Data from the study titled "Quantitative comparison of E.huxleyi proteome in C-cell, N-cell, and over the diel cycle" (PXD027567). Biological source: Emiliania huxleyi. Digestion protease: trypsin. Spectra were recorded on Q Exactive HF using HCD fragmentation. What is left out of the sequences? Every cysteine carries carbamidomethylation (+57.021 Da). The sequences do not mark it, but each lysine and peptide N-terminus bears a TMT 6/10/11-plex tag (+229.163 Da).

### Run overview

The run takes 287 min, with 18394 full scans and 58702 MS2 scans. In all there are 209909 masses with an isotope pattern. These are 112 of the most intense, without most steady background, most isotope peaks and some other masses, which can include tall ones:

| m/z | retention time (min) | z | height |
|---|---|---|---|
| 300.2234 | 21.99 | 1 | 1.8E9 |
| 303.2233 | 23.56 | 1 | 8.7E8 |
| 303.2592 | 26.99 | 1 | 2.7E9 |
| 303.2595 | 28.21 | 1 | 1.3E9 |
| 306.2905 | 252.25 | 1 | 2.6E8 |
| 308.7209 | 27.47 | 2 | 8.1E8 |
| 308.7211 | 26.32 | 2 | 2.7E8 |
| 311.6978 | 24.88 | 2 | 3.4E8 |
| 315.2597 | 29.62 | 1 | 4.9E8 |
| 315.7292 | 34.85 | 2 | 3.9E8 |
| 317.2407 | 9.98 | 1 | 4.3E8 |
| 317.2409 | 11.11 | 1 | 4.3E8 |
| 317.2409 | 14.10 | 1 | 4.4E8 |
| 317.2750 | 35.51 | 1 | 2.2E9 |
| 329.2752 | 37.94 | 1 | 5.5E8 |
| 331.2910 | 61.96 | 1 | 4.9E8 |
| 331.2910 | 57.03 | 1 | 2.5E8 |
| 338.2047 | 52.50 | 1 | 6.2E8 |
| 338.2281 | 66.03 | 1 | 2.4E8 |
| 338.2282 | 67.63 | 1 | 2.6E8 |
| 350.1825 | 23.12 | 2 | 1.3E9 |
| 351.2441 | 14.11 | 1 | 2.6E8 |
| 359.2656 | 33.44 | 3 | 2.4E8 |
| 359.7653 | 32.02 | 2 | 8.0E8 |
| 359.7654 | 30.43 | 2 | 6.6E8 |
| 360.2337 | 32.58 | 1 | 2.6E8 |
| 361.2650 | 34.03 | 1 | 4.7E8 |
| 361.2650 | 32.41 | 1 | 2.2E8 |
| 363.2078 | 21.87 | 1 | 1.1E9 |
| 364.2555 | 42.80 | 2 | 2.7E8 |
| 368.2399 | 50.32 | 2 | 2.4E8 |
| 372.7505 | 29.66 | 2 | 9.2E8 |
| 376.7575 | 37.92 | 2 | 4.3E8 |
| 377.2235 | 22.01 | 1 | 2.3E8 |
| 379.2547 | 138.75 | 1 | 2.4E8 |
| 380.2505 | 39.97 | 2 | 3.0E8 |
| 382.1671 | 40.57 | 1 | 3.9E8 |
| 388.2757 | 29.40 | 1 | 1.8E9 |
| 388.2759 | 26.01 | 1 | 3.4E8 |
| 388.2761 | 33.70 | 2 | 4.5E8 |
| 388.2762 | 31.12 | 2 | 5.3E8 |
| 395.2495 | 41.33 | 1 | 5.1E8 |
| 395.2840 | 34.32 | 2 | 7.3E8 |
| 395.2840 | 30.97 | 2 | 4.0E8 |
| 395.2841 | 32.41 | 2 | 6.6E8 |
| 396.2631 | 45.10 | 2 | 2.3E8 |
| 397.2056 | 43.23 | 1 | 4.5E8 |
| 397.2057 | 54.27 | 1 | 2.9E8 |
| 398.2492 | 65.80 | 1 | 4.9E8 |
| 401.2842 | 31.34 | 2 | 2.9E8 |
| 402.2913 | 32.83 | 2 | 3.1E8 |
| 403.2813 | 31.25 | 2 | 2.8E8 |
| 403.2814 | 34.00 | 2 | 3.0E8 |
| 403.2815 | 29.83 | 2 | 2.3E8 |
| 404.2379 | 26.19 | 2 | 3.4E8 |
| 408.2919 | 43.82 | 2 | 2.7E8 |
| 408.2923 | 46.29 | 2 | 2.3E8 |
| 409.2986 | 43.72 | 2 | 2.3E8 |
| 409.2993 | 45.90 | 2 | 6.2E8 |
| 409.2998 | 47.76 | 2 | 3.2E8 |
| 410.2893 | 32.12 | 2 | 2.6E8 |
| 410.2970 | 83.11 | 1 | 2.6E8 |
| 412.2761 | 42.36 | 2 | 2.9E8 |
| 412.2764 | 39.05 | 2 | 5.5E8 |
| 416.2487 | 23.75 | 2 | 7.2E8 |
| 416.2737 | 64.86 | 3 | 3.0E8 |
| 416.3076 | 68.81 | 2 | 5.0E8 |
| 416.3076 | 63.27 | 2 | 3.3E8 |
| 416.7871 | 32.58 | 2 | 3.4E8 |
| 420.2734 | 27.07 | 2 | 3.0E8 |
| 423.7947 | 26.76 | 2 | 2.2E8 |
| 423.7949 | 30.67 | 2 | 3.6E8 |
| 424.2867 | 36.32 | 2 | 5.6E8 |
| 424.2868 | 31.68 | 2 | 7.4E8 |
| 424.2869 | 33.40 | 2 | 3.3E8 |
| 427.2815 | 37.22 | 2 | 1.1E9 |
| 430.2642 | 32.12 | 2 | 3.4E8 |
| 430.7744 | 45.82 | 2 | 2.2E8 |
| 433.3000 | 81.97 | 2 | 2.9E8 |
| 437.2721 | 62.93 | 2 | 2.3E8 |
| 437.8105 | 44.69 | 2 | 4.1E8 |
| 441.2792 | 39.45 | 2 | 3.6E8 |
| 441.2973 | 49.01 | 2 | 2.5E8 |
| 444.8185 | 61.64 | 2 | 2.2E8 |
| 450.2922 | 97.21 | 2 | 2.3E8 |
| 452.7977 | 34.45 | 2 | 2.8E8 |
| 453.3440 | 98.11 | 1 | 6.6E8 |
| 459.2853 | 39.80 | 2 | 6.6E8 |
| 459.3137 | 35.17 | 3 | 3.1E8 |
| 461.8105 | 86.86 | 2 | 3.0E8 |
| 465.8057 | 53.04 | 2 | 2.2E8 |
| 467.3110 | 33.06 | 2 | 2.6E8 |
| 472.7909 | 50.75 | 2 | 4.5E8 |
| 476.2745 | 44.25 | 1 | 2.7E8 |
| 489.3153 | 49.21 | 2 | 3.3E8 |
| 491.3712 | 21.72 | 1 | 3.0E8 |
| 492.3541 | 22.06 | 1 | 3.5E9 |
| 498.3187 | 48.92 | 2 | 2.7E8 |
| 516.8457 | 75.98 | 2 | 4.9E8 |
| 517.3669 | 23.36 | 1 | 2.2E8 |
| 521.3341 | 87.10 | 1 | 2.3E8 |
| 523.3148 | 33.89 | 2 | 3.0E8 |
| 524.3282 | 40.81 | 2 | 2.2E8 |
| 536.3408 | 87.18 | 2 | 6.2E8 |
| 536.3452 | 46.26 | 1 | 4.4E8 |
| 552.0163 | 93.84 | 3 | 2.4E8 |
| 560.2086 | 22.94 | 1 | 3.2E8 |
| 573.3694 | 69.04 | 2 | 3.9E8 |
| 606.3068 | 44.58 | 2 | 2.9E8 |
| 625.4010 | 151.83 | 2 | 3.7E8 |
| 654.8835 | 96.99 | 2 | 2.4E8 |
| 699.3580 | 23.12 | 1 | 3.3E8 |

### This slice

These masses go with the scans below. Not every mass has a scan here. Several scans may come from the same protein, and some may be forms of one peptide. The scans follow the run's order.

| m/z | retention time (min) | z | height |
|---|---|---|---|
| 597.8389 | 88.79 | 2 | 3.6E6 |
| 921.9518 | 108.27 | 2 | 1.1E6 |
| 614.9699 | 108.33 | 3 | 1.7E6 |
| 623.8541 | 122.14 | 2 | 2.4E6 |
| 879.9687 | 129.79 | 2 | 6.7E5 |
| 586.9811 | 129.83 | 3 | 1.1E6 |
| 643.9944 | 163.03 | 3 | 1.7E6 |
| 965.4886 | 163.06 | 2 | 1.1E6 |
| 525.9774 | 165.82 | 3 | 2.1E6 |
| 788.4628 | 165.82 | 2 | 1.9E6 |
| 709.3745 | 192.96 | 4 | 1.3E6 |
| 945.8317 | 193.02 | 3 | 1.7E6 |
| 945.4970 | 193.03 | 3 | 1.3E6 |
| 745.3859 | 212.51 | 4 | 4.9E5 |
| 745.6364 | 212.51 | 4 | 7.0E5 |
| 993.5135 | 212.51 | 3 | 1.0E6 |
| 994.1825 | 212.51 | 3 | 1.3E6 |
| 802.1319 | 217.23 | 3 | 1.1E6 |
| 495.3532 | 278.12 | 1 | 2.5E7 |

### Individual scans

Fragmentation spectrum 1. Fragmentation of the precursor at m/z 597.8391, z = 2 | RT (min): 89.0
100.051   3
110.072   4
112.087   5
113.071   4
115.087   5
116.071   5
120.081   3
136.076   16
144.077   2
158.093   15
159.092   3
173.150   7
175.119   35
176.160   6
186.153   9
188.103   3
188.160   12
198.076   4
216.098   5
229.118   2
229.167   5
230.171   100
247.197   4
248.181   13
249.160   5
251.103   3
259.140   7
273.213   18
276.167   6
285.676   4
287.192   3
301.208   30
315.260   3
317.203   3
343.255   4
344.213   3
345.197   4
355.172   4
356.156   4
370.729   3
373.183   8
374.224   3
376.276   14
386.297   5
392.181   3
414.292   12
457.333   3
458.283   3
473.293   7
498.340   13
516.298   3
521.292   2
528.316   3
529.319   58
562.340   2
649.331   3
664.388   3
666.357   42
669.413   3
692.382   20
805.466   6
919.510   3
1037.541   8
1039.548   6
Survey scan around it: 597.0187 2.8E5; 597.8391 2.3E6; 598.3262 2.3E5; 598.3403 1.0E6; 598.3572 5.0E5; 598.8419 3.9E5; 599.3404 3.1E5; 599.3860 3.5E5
Peak labels:
m/z 112.087: imm. R-NH3
m/z 136.076: imm. Y
m/z 158.093: y1-NH3
m/z 175.119: y1
m/z 188.103: int NT-CO
m/z 216.098: int NT
m/z 229.118: int ID
m/z 230.171: cleaved tag
m/z 259.140: y2-NH3
m/z 273.213: a1
m/z 276.167: y2
m/z 301.208: b1
m/z 373.183: y3-NH3
m/z 386.297: a2
m/z 392.181: int IDY
m/z 414.292: b2
m/z 529.319: b3
m/z 649.331: y5-NH3
m/z 664.388: a4
m/z 666.357: y5
m/z 692.382: b4
m/z 805.466: b5
m/z 919.510: b6
Peptide: AIDYLNTR
Confidence: confident, 99%
Protein: phosphoenolpyruvate carboxykinase (ATP) (PEPCK_1, R1EG52)

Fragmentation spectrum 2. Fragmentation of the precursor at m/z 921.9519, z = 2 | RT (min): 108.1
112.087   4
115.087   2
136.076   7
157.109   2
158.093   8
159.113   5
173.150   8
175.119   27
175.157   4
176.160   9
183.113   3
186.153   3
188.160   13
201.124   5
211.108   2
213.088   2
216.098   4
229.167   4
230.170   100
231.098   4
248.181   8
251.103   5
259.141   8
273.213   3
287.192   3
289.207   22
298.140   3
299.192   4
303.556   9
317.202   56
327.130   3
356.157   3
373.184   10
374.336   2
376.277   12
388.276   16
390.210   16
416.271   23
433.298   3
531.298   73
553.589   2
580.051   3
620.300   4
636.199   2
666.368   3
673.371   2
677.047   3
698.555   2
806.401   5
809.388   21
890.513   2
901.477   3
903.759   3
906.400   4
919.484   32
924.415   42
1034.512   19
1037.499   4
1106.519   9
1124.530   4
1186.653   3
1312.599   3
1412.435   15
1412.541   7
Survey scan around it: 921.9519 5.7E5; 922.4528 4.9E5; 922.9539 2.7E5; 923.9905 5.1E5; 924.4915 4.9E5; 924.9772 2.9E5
Peak labels:
m/z 112.087: imm. R-NH3
m/z 136.076: imm. Y
m/z 157.109: y1-H2O
m/z 158.093: y1-NH3
m/z 175.119: y1
m/z 183.113: int IS-H2O
m/z 201.124: int IS
m/z 213.088: int TE-H2O
m/z 216.098: int NT
m/z 230.170: cleaved tag
m/z 231.098: int TE
m/z 259.141: y2-NH3
m/z 289.207: a1
m/z 317.202: b1
m/z 373.184: y3-NH3
m/z 388.276: a2
m/z 390.210: y3
m/z 416.271: b2
m/z 531.298: b3
m/z 620.300: y5
m/z 806.401: y7
m/z 809.388: b5
m/z 901.477: y8-H2O
m/z 906.400: b6-H2O
m/z 919.484: y8
m/z 924.415: b6
m/z 1034.512: y9
m/z 1037.499: b7
m/z 1106.519: b8-H2O
m/z 1124.530: b8
m/z 1312.599: y11
Peptide: SVDYDDISVTENTR
Confidence: confident, 99%
Protein: phosphoenolpyruvate carboxykinase (ATP) (PEPCK_1, R1EG52)

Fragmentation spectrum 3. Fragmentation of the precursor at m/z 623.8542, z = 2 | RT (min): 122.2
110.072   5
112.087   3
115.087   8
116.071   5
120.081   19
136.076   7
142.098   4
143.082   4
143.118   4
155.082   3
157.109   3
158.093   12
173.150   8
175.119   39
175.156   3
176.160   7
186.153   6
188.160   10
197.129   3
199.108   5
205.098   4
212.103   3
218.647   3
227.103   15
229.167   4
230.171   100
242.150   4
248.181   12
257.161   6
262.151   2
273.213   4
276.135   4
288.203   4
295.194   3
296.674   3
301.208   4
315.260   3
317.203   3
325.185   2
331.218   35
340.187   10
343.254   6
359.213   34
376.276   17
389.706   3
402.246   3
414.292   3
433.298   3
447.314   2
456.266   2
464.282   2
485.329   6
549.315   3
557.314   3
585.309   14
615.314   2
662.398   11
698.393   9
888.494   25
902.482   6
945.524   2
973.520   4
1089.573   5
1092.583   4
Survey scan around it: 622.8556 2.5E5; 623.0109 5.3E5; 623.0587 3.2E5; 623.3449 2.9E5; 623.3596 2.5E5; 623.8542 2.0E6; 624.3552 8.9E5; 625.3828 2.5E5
Peak labels:
m/z 112.087: imm. R-NH3
m/z 120.081: imm. F
m/z 157.109: y1-H2O
m/z 158.093: y1-NH3
m/z 175.119: y1
m/z 199.108: int PE-CO
m/z 205.098: int FG
m/z 227.103: int PE
m/z 230.171: cleaved tag
m/z 257.161: y2-NH3
m/z 276.135: int FGA
m/z 331.218: a1
m/z 340.187: int PEI
m/z 359.213: b1
m/z 402.246: y4
m/z 456.266: b2
m/z 549.315: y5
m/z 557.314: a3
m/z 585.309: b3
m/z 615.314: int PEIFGA
m/z 662.398: y6
m/z 698.393: b4
m/z 888.494: y8
m/z 902.482: b6
m/z 945.524: a7
m/z 973.520: b7
Peptide: EPEIFGAVR
Confidence: confident, 99%
Protein: phosphoenolpyruvate carboxykinase (ATP) (PEPCK_1, R1EG52)

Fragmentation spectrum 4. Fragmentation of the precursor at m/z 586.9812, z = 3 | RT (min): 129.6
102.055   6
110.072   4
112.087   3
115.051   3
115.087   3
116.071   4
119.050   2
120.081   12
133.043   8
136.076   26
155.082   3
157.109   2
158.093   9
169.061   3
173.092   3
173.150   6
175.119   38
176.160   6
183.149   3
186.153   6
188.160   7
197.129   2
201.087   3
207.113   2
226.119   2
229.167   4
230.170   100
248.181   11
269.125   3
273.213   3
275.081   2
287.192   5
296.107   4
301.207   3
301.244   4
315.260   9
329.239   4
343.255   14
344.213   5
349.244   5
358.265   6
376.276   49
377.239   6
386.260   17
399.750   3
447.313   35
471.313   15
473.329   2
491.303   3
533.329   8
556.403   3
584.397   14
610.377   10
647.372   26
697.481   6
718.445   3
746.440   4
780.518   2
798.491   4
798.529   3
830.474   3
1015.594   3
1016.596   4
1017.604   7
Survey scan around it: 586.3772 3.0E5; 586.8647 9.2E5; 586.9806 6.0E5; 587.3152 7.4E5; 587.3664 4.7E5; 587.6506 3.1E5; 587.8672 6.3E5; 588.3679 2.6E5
Peak labels:
m/z 102.055: imm. E
m/z 120.081: imm. F
m/z 133.043: imm. C(cam)
m/z 136.076: imm. Y
m/z 230.170: cleaved tag
m/z 275.081: int GGC
m/z 287.192: b1
m/z 358.265: a2
m/z 376.276: y1
m/z 386.260: b2
m/z 447.313: y2
m/z 533.329: b3
m/z 610.377: y3
m/z 647.372: b4
m/z 718.445: a5
m/z 746.440: b5
Peptide: GVFNVEGGCYAK
Confidence: confident, 99%
Protein: phosphoenolpyruvate carboxykinase (ATP) (PEPCK_1, R1EG52)
Probably co-isolated: LQLLTAER, 2+, precursor 586.86. Ions: y1 175.119, b2 471.313, b3 584.397, b4 697.481, b5 798.529, y7 830.474

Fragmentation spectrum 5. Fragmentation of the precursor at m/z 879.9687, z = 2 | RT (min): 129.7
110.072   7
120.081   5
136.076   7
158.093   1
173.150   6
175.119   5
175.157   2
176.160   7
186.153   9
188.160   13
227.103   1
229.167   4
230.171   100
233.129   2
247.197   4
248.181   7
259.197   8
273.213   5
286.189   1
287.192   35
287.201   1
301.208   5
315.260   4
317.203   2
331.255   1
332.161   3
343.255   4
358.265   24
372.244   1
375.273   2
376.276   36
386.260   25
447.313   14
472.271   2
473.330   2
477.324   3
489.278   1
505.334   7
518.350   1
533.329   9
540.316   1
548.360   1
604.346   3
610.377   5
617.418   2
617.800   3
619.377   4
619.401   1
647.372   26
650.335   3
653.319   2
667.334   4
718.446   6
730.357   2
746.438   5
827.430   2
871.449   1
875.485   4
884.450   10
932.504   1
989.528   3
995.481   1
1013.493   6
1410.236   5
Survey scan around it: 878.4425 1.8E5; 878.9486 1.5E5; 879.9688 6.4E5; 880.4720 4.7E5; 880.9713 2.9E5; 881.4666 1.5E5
Same neutral mass as scan 4, at another charge and at about the same time. Shared peaks include scan 4's b1, b2, b3, b4, b5, y1, y2 and y3.
Peak labels:
m/z 120.081: imm. F
m/z 136.076: imm. Y
m/z 230.171: cleaved tag
m/z 259.197: a1
m/z 287.192: b1
m/z 358.265: a2
m/z 376.276: y1
m/z 386.260: b2
m/z 447.313: y2
m/z 505.334: a3
m/z 533.329: b3
m/z 610.377: y3
m/z 619.377: a4
m/z 647.372: b4
m/z 718.446: a5
m/z 746.438: b5
m/z 827.430: y5
m/z 871.449: prec-NH3^2+
m/z 875.485: b6
m/z 884.450: y6
m/z 932.504: b7
m/z 989.528: b8
m/z 995.481: y7-H2O
m/z 1013.493: y7
Peptide: GVFNVEGGCYAK
Confidence: confident, 99%
Protein: phosphoenolpyruvate carboxykinase (ATP) (PEPCK_1, R1EG52)

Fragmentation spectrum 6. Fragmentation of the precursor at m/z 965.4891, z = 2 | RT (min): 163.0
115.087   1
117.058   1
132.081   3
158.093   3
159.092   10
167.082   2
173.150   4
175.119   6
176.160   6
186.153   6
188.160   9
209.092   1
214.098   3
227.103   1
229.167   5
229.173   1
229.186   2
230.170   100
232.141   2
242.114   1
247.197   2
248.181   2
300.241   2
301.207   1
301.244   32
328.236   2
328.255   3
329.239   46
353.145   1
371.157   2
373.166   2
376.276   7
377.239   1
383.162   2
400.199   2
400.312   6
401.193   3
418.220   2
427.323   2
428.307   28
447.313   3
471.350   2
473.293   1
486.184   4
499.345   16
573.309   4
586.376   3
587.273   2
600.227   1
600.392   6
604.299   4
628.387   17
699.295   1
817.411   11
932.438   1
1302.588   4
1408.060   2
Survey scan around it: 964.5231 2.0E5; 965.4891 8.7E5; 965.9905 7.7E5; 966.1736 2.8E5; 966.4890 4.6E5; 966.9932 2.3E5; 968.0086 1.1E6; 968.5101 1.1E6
Peak labels:
m/z 158.093: y1-NH3
m/z 159.092: imm. W
m/z 175.119: y1
m/z 209.092: int EP-H2O
m/z 227.103: int EP
m/z 230.170: cleaved tag
m/z 232.141: y2
m/z 242.114: int PGS
m/z 301.244: a1
m/z 329.239: b1
m/z 371.157: int EPGS
m/z 373.166: int WW
m/z 400.199: int NVW
m/z 400.312: a2
m/z 401.193: y3-NH3
m/z 418.220: y3
m/z 428.307: b2
m/z 471.350: a3
m/z 486.184: int PGSED
m/z 499.345: b3
m/z 587.273: y4-NH3
m/z 600.227: int PGSEDN
m/z 600.392: a4
m/z 604.299: y4
m/z 628.387: b4
m/z 817.411: y6
m/z 932.438: y7
m/z 1302.588: y11
Peptide: VVAEPGSEDNVWWGR
Confidence: confident, 99%
Protein: phosphoenolpyruvate carboxykinase (ATP) (PEPCK_1, R1EG52)

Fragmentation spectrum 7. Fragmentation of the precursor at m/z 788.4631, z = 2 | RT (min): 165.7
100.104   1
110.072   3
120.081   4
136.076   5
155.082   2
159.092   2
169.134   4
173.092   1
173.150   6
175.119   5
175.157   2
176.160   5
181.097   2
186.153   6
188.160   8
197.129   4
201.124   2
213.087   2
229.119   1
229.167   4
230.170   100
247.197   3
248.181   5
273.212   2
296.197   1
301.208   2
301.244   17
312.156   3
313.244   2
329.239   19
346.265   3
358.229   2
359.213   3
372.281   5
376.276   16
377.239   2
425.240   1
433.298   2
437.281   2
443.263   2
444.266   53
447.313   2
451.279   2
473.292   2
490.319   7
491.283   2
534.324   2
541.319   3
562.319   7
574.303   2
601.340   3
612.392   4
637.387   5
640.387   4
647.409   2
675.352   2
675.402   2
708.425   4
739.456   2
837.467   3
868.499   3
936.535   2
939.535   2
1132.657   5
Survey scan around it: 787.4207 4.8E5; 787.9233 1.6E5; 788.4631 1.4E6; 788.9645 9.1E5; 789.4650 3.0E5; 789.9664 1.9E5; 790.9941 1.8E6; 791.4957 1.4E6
Peak labels:
m/z 120.081: imm. F
m/z 230.170: cleaved tag
m/z 296.197: int PVV
m/z 301.244: a1
m/z 312.156: int DPV
m/z 329.239: b1
m/z 376.276: y1
m/z 425.240: int PVVE
m/z 444.266: b2
m/z 473.292: y2-NH3
m/z 490.319: y2
m/z 541.319: b3
m/z 612.392: a4
m/z 637.387: y3
m/z 640.387: b4
m/z 708.425: y4
m/z 739.456: b5
m/z 837.467: y5
m/z 868.499: b6
m/z 936.535: y6
m/z 939.535: b7
m/z 1132.657: y8
Peptide: VDPVVEAFNK
Confidence: confident, 99%
Protein: phosphoenolpyruvate carboxykinase (ATP) (PEPCK_1, R1EG52)

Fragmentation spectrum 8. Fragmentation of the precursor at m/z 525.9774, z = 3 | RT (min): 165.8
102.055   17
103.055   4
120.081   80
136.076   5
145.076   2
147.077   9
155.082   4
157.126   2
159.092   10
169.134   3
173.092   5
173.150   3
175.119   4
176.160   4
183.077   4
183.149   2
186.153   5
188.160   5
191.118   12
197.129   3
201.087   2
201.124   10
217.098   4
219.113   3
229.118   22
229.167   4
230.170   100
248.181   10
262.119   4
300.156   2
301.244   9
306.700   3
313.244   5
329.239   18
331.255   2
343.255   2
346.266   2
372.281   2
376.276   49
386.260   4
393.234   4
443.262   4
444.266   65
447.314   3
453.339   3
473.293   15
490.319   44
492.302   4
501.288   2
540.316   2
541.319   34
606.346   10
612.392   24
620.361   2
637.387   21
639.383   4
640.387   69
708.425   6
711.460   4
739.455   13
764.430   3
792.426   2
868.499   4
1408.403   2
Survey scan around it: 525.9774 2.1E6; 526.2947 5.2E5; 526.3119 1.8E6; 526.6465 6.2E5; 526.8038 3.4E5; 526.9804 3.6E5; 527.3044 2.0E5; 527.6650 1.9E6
The same neutral mass as scan 7, in a different charge state and at about the same time. The peaks in common include that scan's b3, b4, b5, b6, y1, y2, y3 and y4.
Peak labels:
m/z 102.055: imm. E
m/z 120.081: imm. F
m/z 169.134: int PV-CO
m/z 173.092: int EA-CO
m/z 183.077: int EA-H2O
m/z 191.118: int AF-CO
m/z 197.129: int PV
m/z 201.087: int EA
m/z 201.124: int VE-CO
m/z 219.113: int AF
m/z 229.118: int VE
m/z 230.170: cleaved tag
m/z 262.119: int FN
m/z 300.156: int VEA
m/z 301.244: a1
m/z 329.239: b1
m/z 376.276: y1
m/z 444.266: b2
m/z 473.293: y2-NH3
m/z 490.319: y2
m/z 541.319: b3
m/z 612.392: a4
m/z 620.361: y3-NH3
m/z 637.387: y3
m/z 640.387: b4
m/z 708.425: y4
m/z 711.460: a5
m/z 739.455: b5
m/z 868.499: b6
Peptide: VDPVVEAFNK
Confidence: confident, 99%
Protein: phosphoenolpyruvate carboxykinase (ATP) (PEPCK_1, R1EG52)

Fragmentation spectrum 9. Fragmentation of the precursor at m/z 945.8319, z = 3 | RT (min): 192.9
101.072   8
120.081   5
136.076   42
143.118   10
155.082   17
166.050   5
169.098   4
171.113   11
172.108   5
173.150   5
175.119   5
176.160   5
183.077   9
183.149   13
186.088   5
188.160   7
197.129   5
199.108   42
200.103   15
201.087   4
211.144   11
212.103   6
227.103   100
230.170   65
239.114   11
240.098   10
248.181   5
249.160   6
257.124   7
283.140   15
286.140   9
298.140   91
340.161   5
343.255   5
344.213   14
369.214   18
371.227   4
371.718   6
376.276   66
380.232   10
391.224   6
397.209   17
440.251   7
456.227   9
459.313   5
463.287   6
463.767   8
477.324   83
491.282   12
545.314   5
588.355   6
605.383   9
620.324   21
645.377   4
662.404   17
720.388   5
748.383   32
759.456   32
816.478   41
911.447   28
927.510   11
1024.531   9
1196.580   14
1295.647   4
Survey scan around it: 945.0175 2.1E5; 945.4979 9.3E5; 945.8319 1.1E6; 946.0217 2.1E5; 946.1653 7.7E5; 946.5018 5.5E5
Peak labels:
m/z 101.072: imm. Q
m/z 120.081: imm. F
m/z 136.076: imm. Y
m/z 143.118: int LG-CO
m/z 155.082: int GP
m/z 171.113: int LG
m/z 172.108: int AQ-CO
m/z 183.077: int EA-H2O
m/z 186.088: int QG
m/z 197.129: int VP
m/z 199.108: int PE-CO
m/z 200.103: int AQ
m/z 201.087: int EA
m/z 212.103: int GPG
m/z 227.103: int PE
m/z 230.170: cleaved tag
m/z 257.124: int QQ
m/z 283.140: int QGP
m/z 286.140: int LGD
m/z 298.140: int PEA
m/z 340.161: int QGPG
m/z 344.213: b1
m/z 371.227: y5-H2O^2+
m/z 371.718: y5-NH3^2+
m/z 376.276: y1
m/z 380.232: y5^2+
m/z 397.209: int VPEA
m/z 459.313: y2-H2O
m/z 463.287: a2
m/z 463.767: y7-H2O^2+
m/z 477.324: y2
m/z 491.282: b2
m/z 588.355: y3-NH3
m/z 605.383: y3
m/z 620.324: b3
m/z 645.377: y4-NH3
m/z 662.404: y4
m/z 720.388: a4
m/z 748.383: b4
m/z 759.456: y5
m/z 816.478: y6
m/z 911.447: b5
m/z 927.510: y7-NH3
m/z 1024.531: b6
m/z 1196.580: b8
m/z 1295.647: b9
Peptide: NFEQYLGDVPEAVAQQGPGQTK selected as M+1
Confidence: confident, 99%
Protein: phosphoenolpyruvate carboxykinase (ATP) (PEPCK_1, R1EG52)

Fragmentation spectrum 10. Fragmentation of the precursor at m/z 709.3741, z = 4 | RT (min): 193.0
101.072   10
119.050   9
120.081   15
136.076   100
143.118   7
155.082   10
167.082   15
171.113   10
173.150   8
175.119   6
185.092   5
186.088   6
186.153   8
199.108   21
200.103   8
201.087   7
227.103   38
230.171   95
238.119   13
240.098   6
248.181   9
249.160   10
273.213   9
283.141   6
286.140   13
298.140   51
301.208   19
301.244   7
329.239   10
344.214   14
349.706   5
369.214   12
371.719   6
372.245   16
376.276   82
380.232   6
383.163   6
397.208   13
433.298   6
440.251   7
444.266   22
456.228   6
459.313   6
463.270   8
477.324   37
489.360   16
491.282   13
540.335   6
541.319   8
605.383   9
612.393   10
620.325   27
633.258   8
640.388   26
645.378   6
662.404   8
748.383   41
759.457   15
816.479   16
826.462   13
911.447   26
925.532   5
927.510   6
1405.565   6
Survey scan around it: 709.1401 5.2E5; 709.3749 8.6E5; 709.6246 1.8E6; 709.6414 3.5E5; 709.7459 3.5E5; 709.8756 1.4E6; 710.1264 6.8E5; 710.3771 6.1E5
Peak labels:
m/z 101.072: imm. Q
m/z 120.081: imm. F
m/z 136.076: imm. Y
m/z 143.118: int LG-CO
m/z 155.082: int GP
m/z 171.113: int LG
m/z 186.088: int QG
m/z 199.108: int PE-CO
m/z 200.103: int AQ
m/z 201.087: int EA
m/z 227.103: int PE
m/z 230.171: cleaved tag
m/z 283.141: int QGP
m/z 286.140: int LGD
m/z 298.140: int PEA
m/z 344.214: b1
m/z 371.719: y5-NH3^2+
m/z 376.276: y1
m/z 380.232: y5^2+
m/z 397.208: int VPEA
m/z 459.313: y2-H2O
m/z 477.324: y2
m/z 491.282: b2
m/z 605.383: y3
m/z 620.325: b3
m/z 645.378: y4-NH3
m/z 662.404: y4
m/z 748.383: b4
m/z 759.457: y5
m/z 816.479: y6
m/z 911.447: b5
m/z 927.510: y7-NH3
Peptide: NFEQYLGDVPEAVAQQGPGQTK
Confidence: confident, 99%
Protein: phosphoenolpyruvate carboxykinase (ATP) (PEPCK_1, R1EG52)

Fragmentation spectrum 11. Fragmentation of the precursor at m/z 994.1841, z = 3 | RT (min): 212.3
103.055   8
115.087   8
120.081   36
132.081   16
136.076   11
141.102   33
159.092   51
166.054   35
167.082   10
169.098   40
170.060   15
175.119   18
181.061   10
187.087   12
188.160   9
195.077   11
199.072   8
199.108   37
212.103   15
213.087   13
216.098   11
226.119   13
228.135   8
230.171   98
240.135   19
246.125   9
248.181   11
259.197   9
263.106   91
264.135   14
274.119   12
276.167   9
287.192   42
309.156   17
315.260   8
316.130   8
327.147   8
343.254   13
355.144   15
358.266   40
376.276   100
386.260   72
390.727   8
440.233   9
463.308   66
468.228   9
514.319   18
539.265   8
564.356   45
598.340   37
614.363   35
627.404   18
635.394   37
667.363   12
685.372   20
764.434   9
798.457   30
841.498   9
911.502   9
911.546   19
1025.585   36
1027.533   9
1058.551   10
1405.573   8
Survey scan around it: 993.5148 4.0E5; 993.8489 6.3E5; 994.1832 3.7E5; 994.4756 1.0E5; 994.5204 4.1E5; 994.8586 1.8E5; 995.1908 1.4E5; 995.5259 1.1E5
Peak labels:
m/z 120.081: imm. F
m/z 141.102: int PA-CO
m/z 159.092: imm. W
m/z 169.098: int PA
m/z 212.103: int NP
m/z 213.087: int PD
m/z 216.098: int SQ
m/z 228.135: int LN
m/z 230.171: cleaved tag
m/z 240.135: int PAA
m/z 246.125: int SW-CO
m/z 259.197: a1
m/z 274.119: int SW
m/z 287.192: b1
m/z 316.130: int WE
m/z 358.266: a2
m/z 376.276: y1
m/z 386.260: b2
m/z 463.308: y2
m/z 564.356: y3
m/z 598.340: b4
m/z 635.394: y4
m/z 667.363: b5-H2O
m/z 685.372: b5
m/z 764.434: y5
m/z 798.457: b6
m/z 911.502: y6
m/z 911.546: b7
m/z 1025.585: b8
Peptide: GVPDSLLNPAASWESQADFEATSK selected as M+2
Confidence: confident, 99%
Protein: phosphoenolpyruvate carboxykinase (ATP) (PEPCK_1, R1EG52)

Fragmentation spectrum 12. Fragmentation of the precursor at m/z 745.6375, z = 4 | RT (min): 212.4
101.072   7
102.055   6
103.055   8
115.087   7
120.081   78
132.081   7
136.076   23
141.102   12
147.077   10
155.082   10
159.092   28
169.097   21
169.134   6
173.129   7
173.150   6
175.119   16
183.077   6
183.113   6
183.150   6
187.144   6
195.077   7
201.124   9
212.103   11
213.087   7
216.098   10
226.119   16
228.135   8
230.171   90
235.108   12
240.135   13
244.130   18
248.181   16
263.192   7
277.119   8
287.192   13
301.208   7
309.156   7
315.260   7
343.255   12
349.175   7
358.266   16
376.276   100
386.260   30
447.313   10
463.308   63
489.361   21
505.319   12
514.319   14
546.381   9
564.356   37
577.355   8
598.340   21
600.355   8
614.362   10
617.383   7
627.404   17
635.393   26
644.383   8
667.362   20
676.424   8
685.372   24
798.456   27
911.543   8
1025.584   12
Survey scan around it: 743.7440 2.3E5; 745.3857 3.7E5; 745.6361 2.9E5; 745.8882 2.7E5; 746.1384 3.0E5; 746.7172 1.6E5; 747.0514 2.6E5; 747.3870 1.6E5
Peak labels:
m/z 101.072: imm. Q
m/z 102.055: imm. E
m/z 120.081: imm. F
m/z 141.102: int PA-CO
m/z 159.092: imm. W
m/z 169.097: int PA
m/z 173.129: int SL-CO
m/z 183.113: int SL-H2O
m/z 201.124: int SL
m/z 212.103: int NP
m/z 213.087: int PD
m/z 216.098: int SQ
m/z 228.135: int LN
m/z 230.171: cleaved tag
m/z 240.135: int PAA
m/z 277.119: int FE
m/z 287.192: b1
m/z 358.266: a2
m/z 376.276: y1
m/z 386.260: b2
m/z 463.308: y2
m/z 564.356: y3
m/z 598.340: b4
m/z 617.383: y4-H2O
m/z 635.393: y4
m/z 667.362: b5-H2O
m/z 685.372: b5
m/z 798.456: b6
m/z 911.543: b7
m/z 1025.584: b8
Peptide: GVPDSLLNPAASWESQADFEATSK selected as M+1
Confidence: probable, 90%
Protein: phosphoenolpyruvate carboxykinase (ATP) (PEPCK_1, R1EG52)

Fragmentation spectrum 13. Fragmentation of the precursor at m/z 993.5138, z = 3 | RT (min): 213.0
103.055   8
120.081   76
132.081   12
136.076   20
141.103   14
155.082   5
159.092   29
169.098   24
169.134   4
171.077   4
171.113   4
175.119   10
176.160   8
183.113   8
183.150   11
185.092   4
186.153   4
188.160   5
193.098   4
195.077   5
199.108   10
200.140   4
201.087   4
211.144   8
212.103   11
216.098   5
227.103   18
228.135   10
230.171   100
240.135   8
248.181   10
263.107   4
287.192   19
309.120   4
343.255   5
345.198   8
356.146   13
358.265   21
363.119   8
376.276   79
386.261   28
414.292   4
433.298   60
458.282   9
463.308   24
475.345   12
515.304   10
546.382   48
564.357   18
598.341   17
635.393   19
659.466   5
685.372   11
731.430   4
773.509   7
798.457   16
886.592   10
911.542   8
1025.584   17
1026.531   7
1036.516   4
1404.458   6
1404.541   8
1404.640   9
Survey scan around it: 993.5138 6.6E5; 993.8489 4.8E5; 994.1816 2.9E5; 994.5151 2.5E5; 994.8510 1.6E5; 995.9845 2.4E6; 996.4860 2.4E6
Peak labels:
m/z 120.081: imm. F
m/z 141.103: int PA-CO
m/z 159.092: imm. W
m/z 169.098: int PA
m/z 200.140: int LN-CO
m/z 201.087: int EA
m/z 212.103: int NP
m/z 216.098: int SQ
m/z 228.135: int LN
m/z 230.171: cleaved tag
m/z 240.135: int PAA
m/z 287.192: b1
m/z 358.265: a2
m/z 376.276: y1
m/z 386.261: b2
m/z 463.308: y2
m/z 564.357: y3
m/z 598.341: b4
m/z 635.393: y4
m/z 685.372: b5
m/z 798.457: b6
m/z 911.542: b7
m/z 1025.584: b8
m/z 1026.531: y7
Peptide: GVPDSLLNPAASWESQADFEATSK
Confidence: confident, 99%
Protein: phosphoenolpyruvate carboxykinase (ATP) (PEPCK_1, R1EG52)

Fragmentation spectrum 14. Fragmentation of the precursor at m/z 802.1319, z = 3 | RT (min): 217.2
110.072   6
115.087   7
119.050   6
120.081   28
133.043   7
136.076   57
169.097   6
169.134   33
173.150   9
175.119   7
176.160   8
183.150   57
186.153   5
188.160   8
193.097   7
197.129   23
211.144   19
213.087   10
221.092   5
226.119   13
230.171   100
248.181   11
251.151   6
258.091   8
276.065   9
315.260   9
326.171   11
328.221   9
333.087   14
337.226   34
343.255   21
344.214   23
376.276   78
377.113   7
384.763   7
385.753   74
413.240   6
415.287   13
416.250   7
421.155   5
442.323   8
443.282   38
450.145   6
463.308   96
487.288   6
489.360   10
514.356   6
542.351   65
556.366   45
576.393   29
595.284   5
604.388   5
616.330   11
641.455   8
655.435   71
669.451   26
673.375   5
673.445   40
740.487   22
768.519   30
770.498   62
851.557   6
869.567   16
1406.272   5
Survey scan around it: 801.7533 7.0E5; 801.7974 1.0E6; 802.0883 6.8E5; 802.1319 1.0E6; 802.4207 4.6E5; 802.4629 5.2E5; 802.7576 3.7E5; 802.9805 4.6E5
Peak labels:
m/z 133.043: imm. C(cam)
m/z 136.076: imm. Y
m/z 183.150: int LP-CO
m/z 193.097: int GY-CO
m/z 211.144: int LP
m/z 221.092: int GY
m/z 230.171: cleaved tag
m/z 276.065: int CD
m/z 328.221: y4-H2O^2+
m/z 333.087: int CDG
m/z 337.226: y4^2+
m/z 344.214: b1
m/z 376.276: y1
m/z 377.113: int TCD
m/z 385.753: y5^2+
m/z 415.287: a2
m/z 443.282: b2
m/z 463.308: y2
m/z 514.356: a3
m/z 542.351: b3
m/z 576.393: y3
m/z 655.435: b4
m/z 673.445: y4
m/z 768.519: b5
m/z 770.498: y5
m/z 851.557: b6-H2O
m/z 869.567: b6
Peptide: NVVLLTCDGYGVLPPISK selected as M+1
Confidence: confident, 99%
Protein: phosphoenolpyruvate carboxykinase (ATP) (PEPCK_1, R1EG52)

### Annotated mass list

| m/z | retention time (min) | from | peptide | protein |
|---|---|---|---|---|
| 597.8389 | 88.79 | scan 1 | AIDYLNTR | phosphoenolpyruvate carboxykinase (ATP) (R1EG52) |
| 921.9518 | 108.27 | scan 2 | SVDYDDISVTENTR | phosphoenolpyruvate carboxykinase (ATP) (R1EG52) |
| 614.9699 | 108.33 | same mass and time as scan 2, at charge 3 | SVDYDDISVTENTR | phosphoenolpyruvate carboxykinase (ATP) (R1EG52) |
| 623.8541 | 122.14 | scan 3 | EPEIFGAVR | phosphoenolpyruvate carboxykinase (ATP) (R1EG52) |
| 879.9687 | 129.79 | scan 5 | GVFNVEGGCYAK | phosphoenolpyruvate carboxykinase (ATP) (R1EG52) |
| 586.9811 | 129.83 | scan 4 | GVFNVEGGCYAK | phosphoenolpyruvate carboxykinase (ATP) (R1EG52) |
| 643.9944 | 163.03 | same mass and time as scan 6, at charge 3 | VVAEPGSEDNVWWGR | phosphoenolpyruvate carboxykinase (ATP) (R1EG52) |
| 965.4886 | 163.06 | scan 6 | VVAEPGSEDNVWWGR | phosphoenolpyruvate carboxykinase (ATP) (R1EG52) |
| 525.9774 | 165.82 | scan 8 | VDPVVEAFNK | phosphoenolpyruvate carboxykinase (ATP) (R1EG52) |
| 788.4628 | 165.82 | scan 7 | VDPVVEAFNK | phosphoenolpyruvate carboxykinase (ATP) (R1EG52) |
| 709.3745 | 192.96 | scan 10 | NFEQYLGDVPEAVAQQGPGQTK | phosphoenolpyruvate carboxykinase (ATP) (R1EG52) |
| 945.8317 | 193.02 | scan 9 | NFEQYLGDVPEAVAQQGPGQTK selected as M+1 | phosphoenolpyruvate carboxykinase (ATP) (R1EG52) |
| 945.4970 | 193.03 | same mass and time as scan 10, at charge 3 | NFEQYLGDVPEAVAQQGPGQTK | phosphoenolpyruvate carboxykinase (ATP) (R1EG52) |
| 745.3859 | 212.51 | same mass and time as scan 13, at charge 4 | GVPDSLLNPAASWESQADFEATSK | phosphoenolpyruvate carboxykinase (ATP) (R1EG52) |
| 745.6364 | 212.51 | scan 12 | GVPDSLLNPAASWESQADFEATSK selected as M+1 | phosphoenolpyruvate carboxykinase (ATP) (R1EG52) |
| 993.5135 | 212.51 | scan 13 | GVPDSLLNPAASWESQADFEATSK | phosphoenolpyruvate carboxykinase (ATP) (R1EG52) |
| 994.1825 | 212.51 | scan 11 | GVPDSLLNPAASWESQADFEATSK selected as M+2 | phosphoenolpyruvate carboxykinase (ATP) (R1EG52) |
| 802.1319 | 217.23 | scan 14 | NVVLLTCDGYGVLPPISK selected as M+1 | phosphoenolpyruvate carboxykinase (ATP) (R1EG52) |
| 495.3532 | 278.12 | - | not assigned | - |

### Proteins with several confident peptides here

- Scans 1, 2, 3, 4, 5, 6, 7, 8, 9, 10, 11, 12, 13 and 14: 9 peptides of phosphoenolpyruvate carboxykinase (ATP) (PEPCK_1, R1EG52). These scans cover residues 18-27, 92-106, 123-130, 296-307, 316-324, 340-353, 375-392, 510-533 and 542-563 of its 574 residues.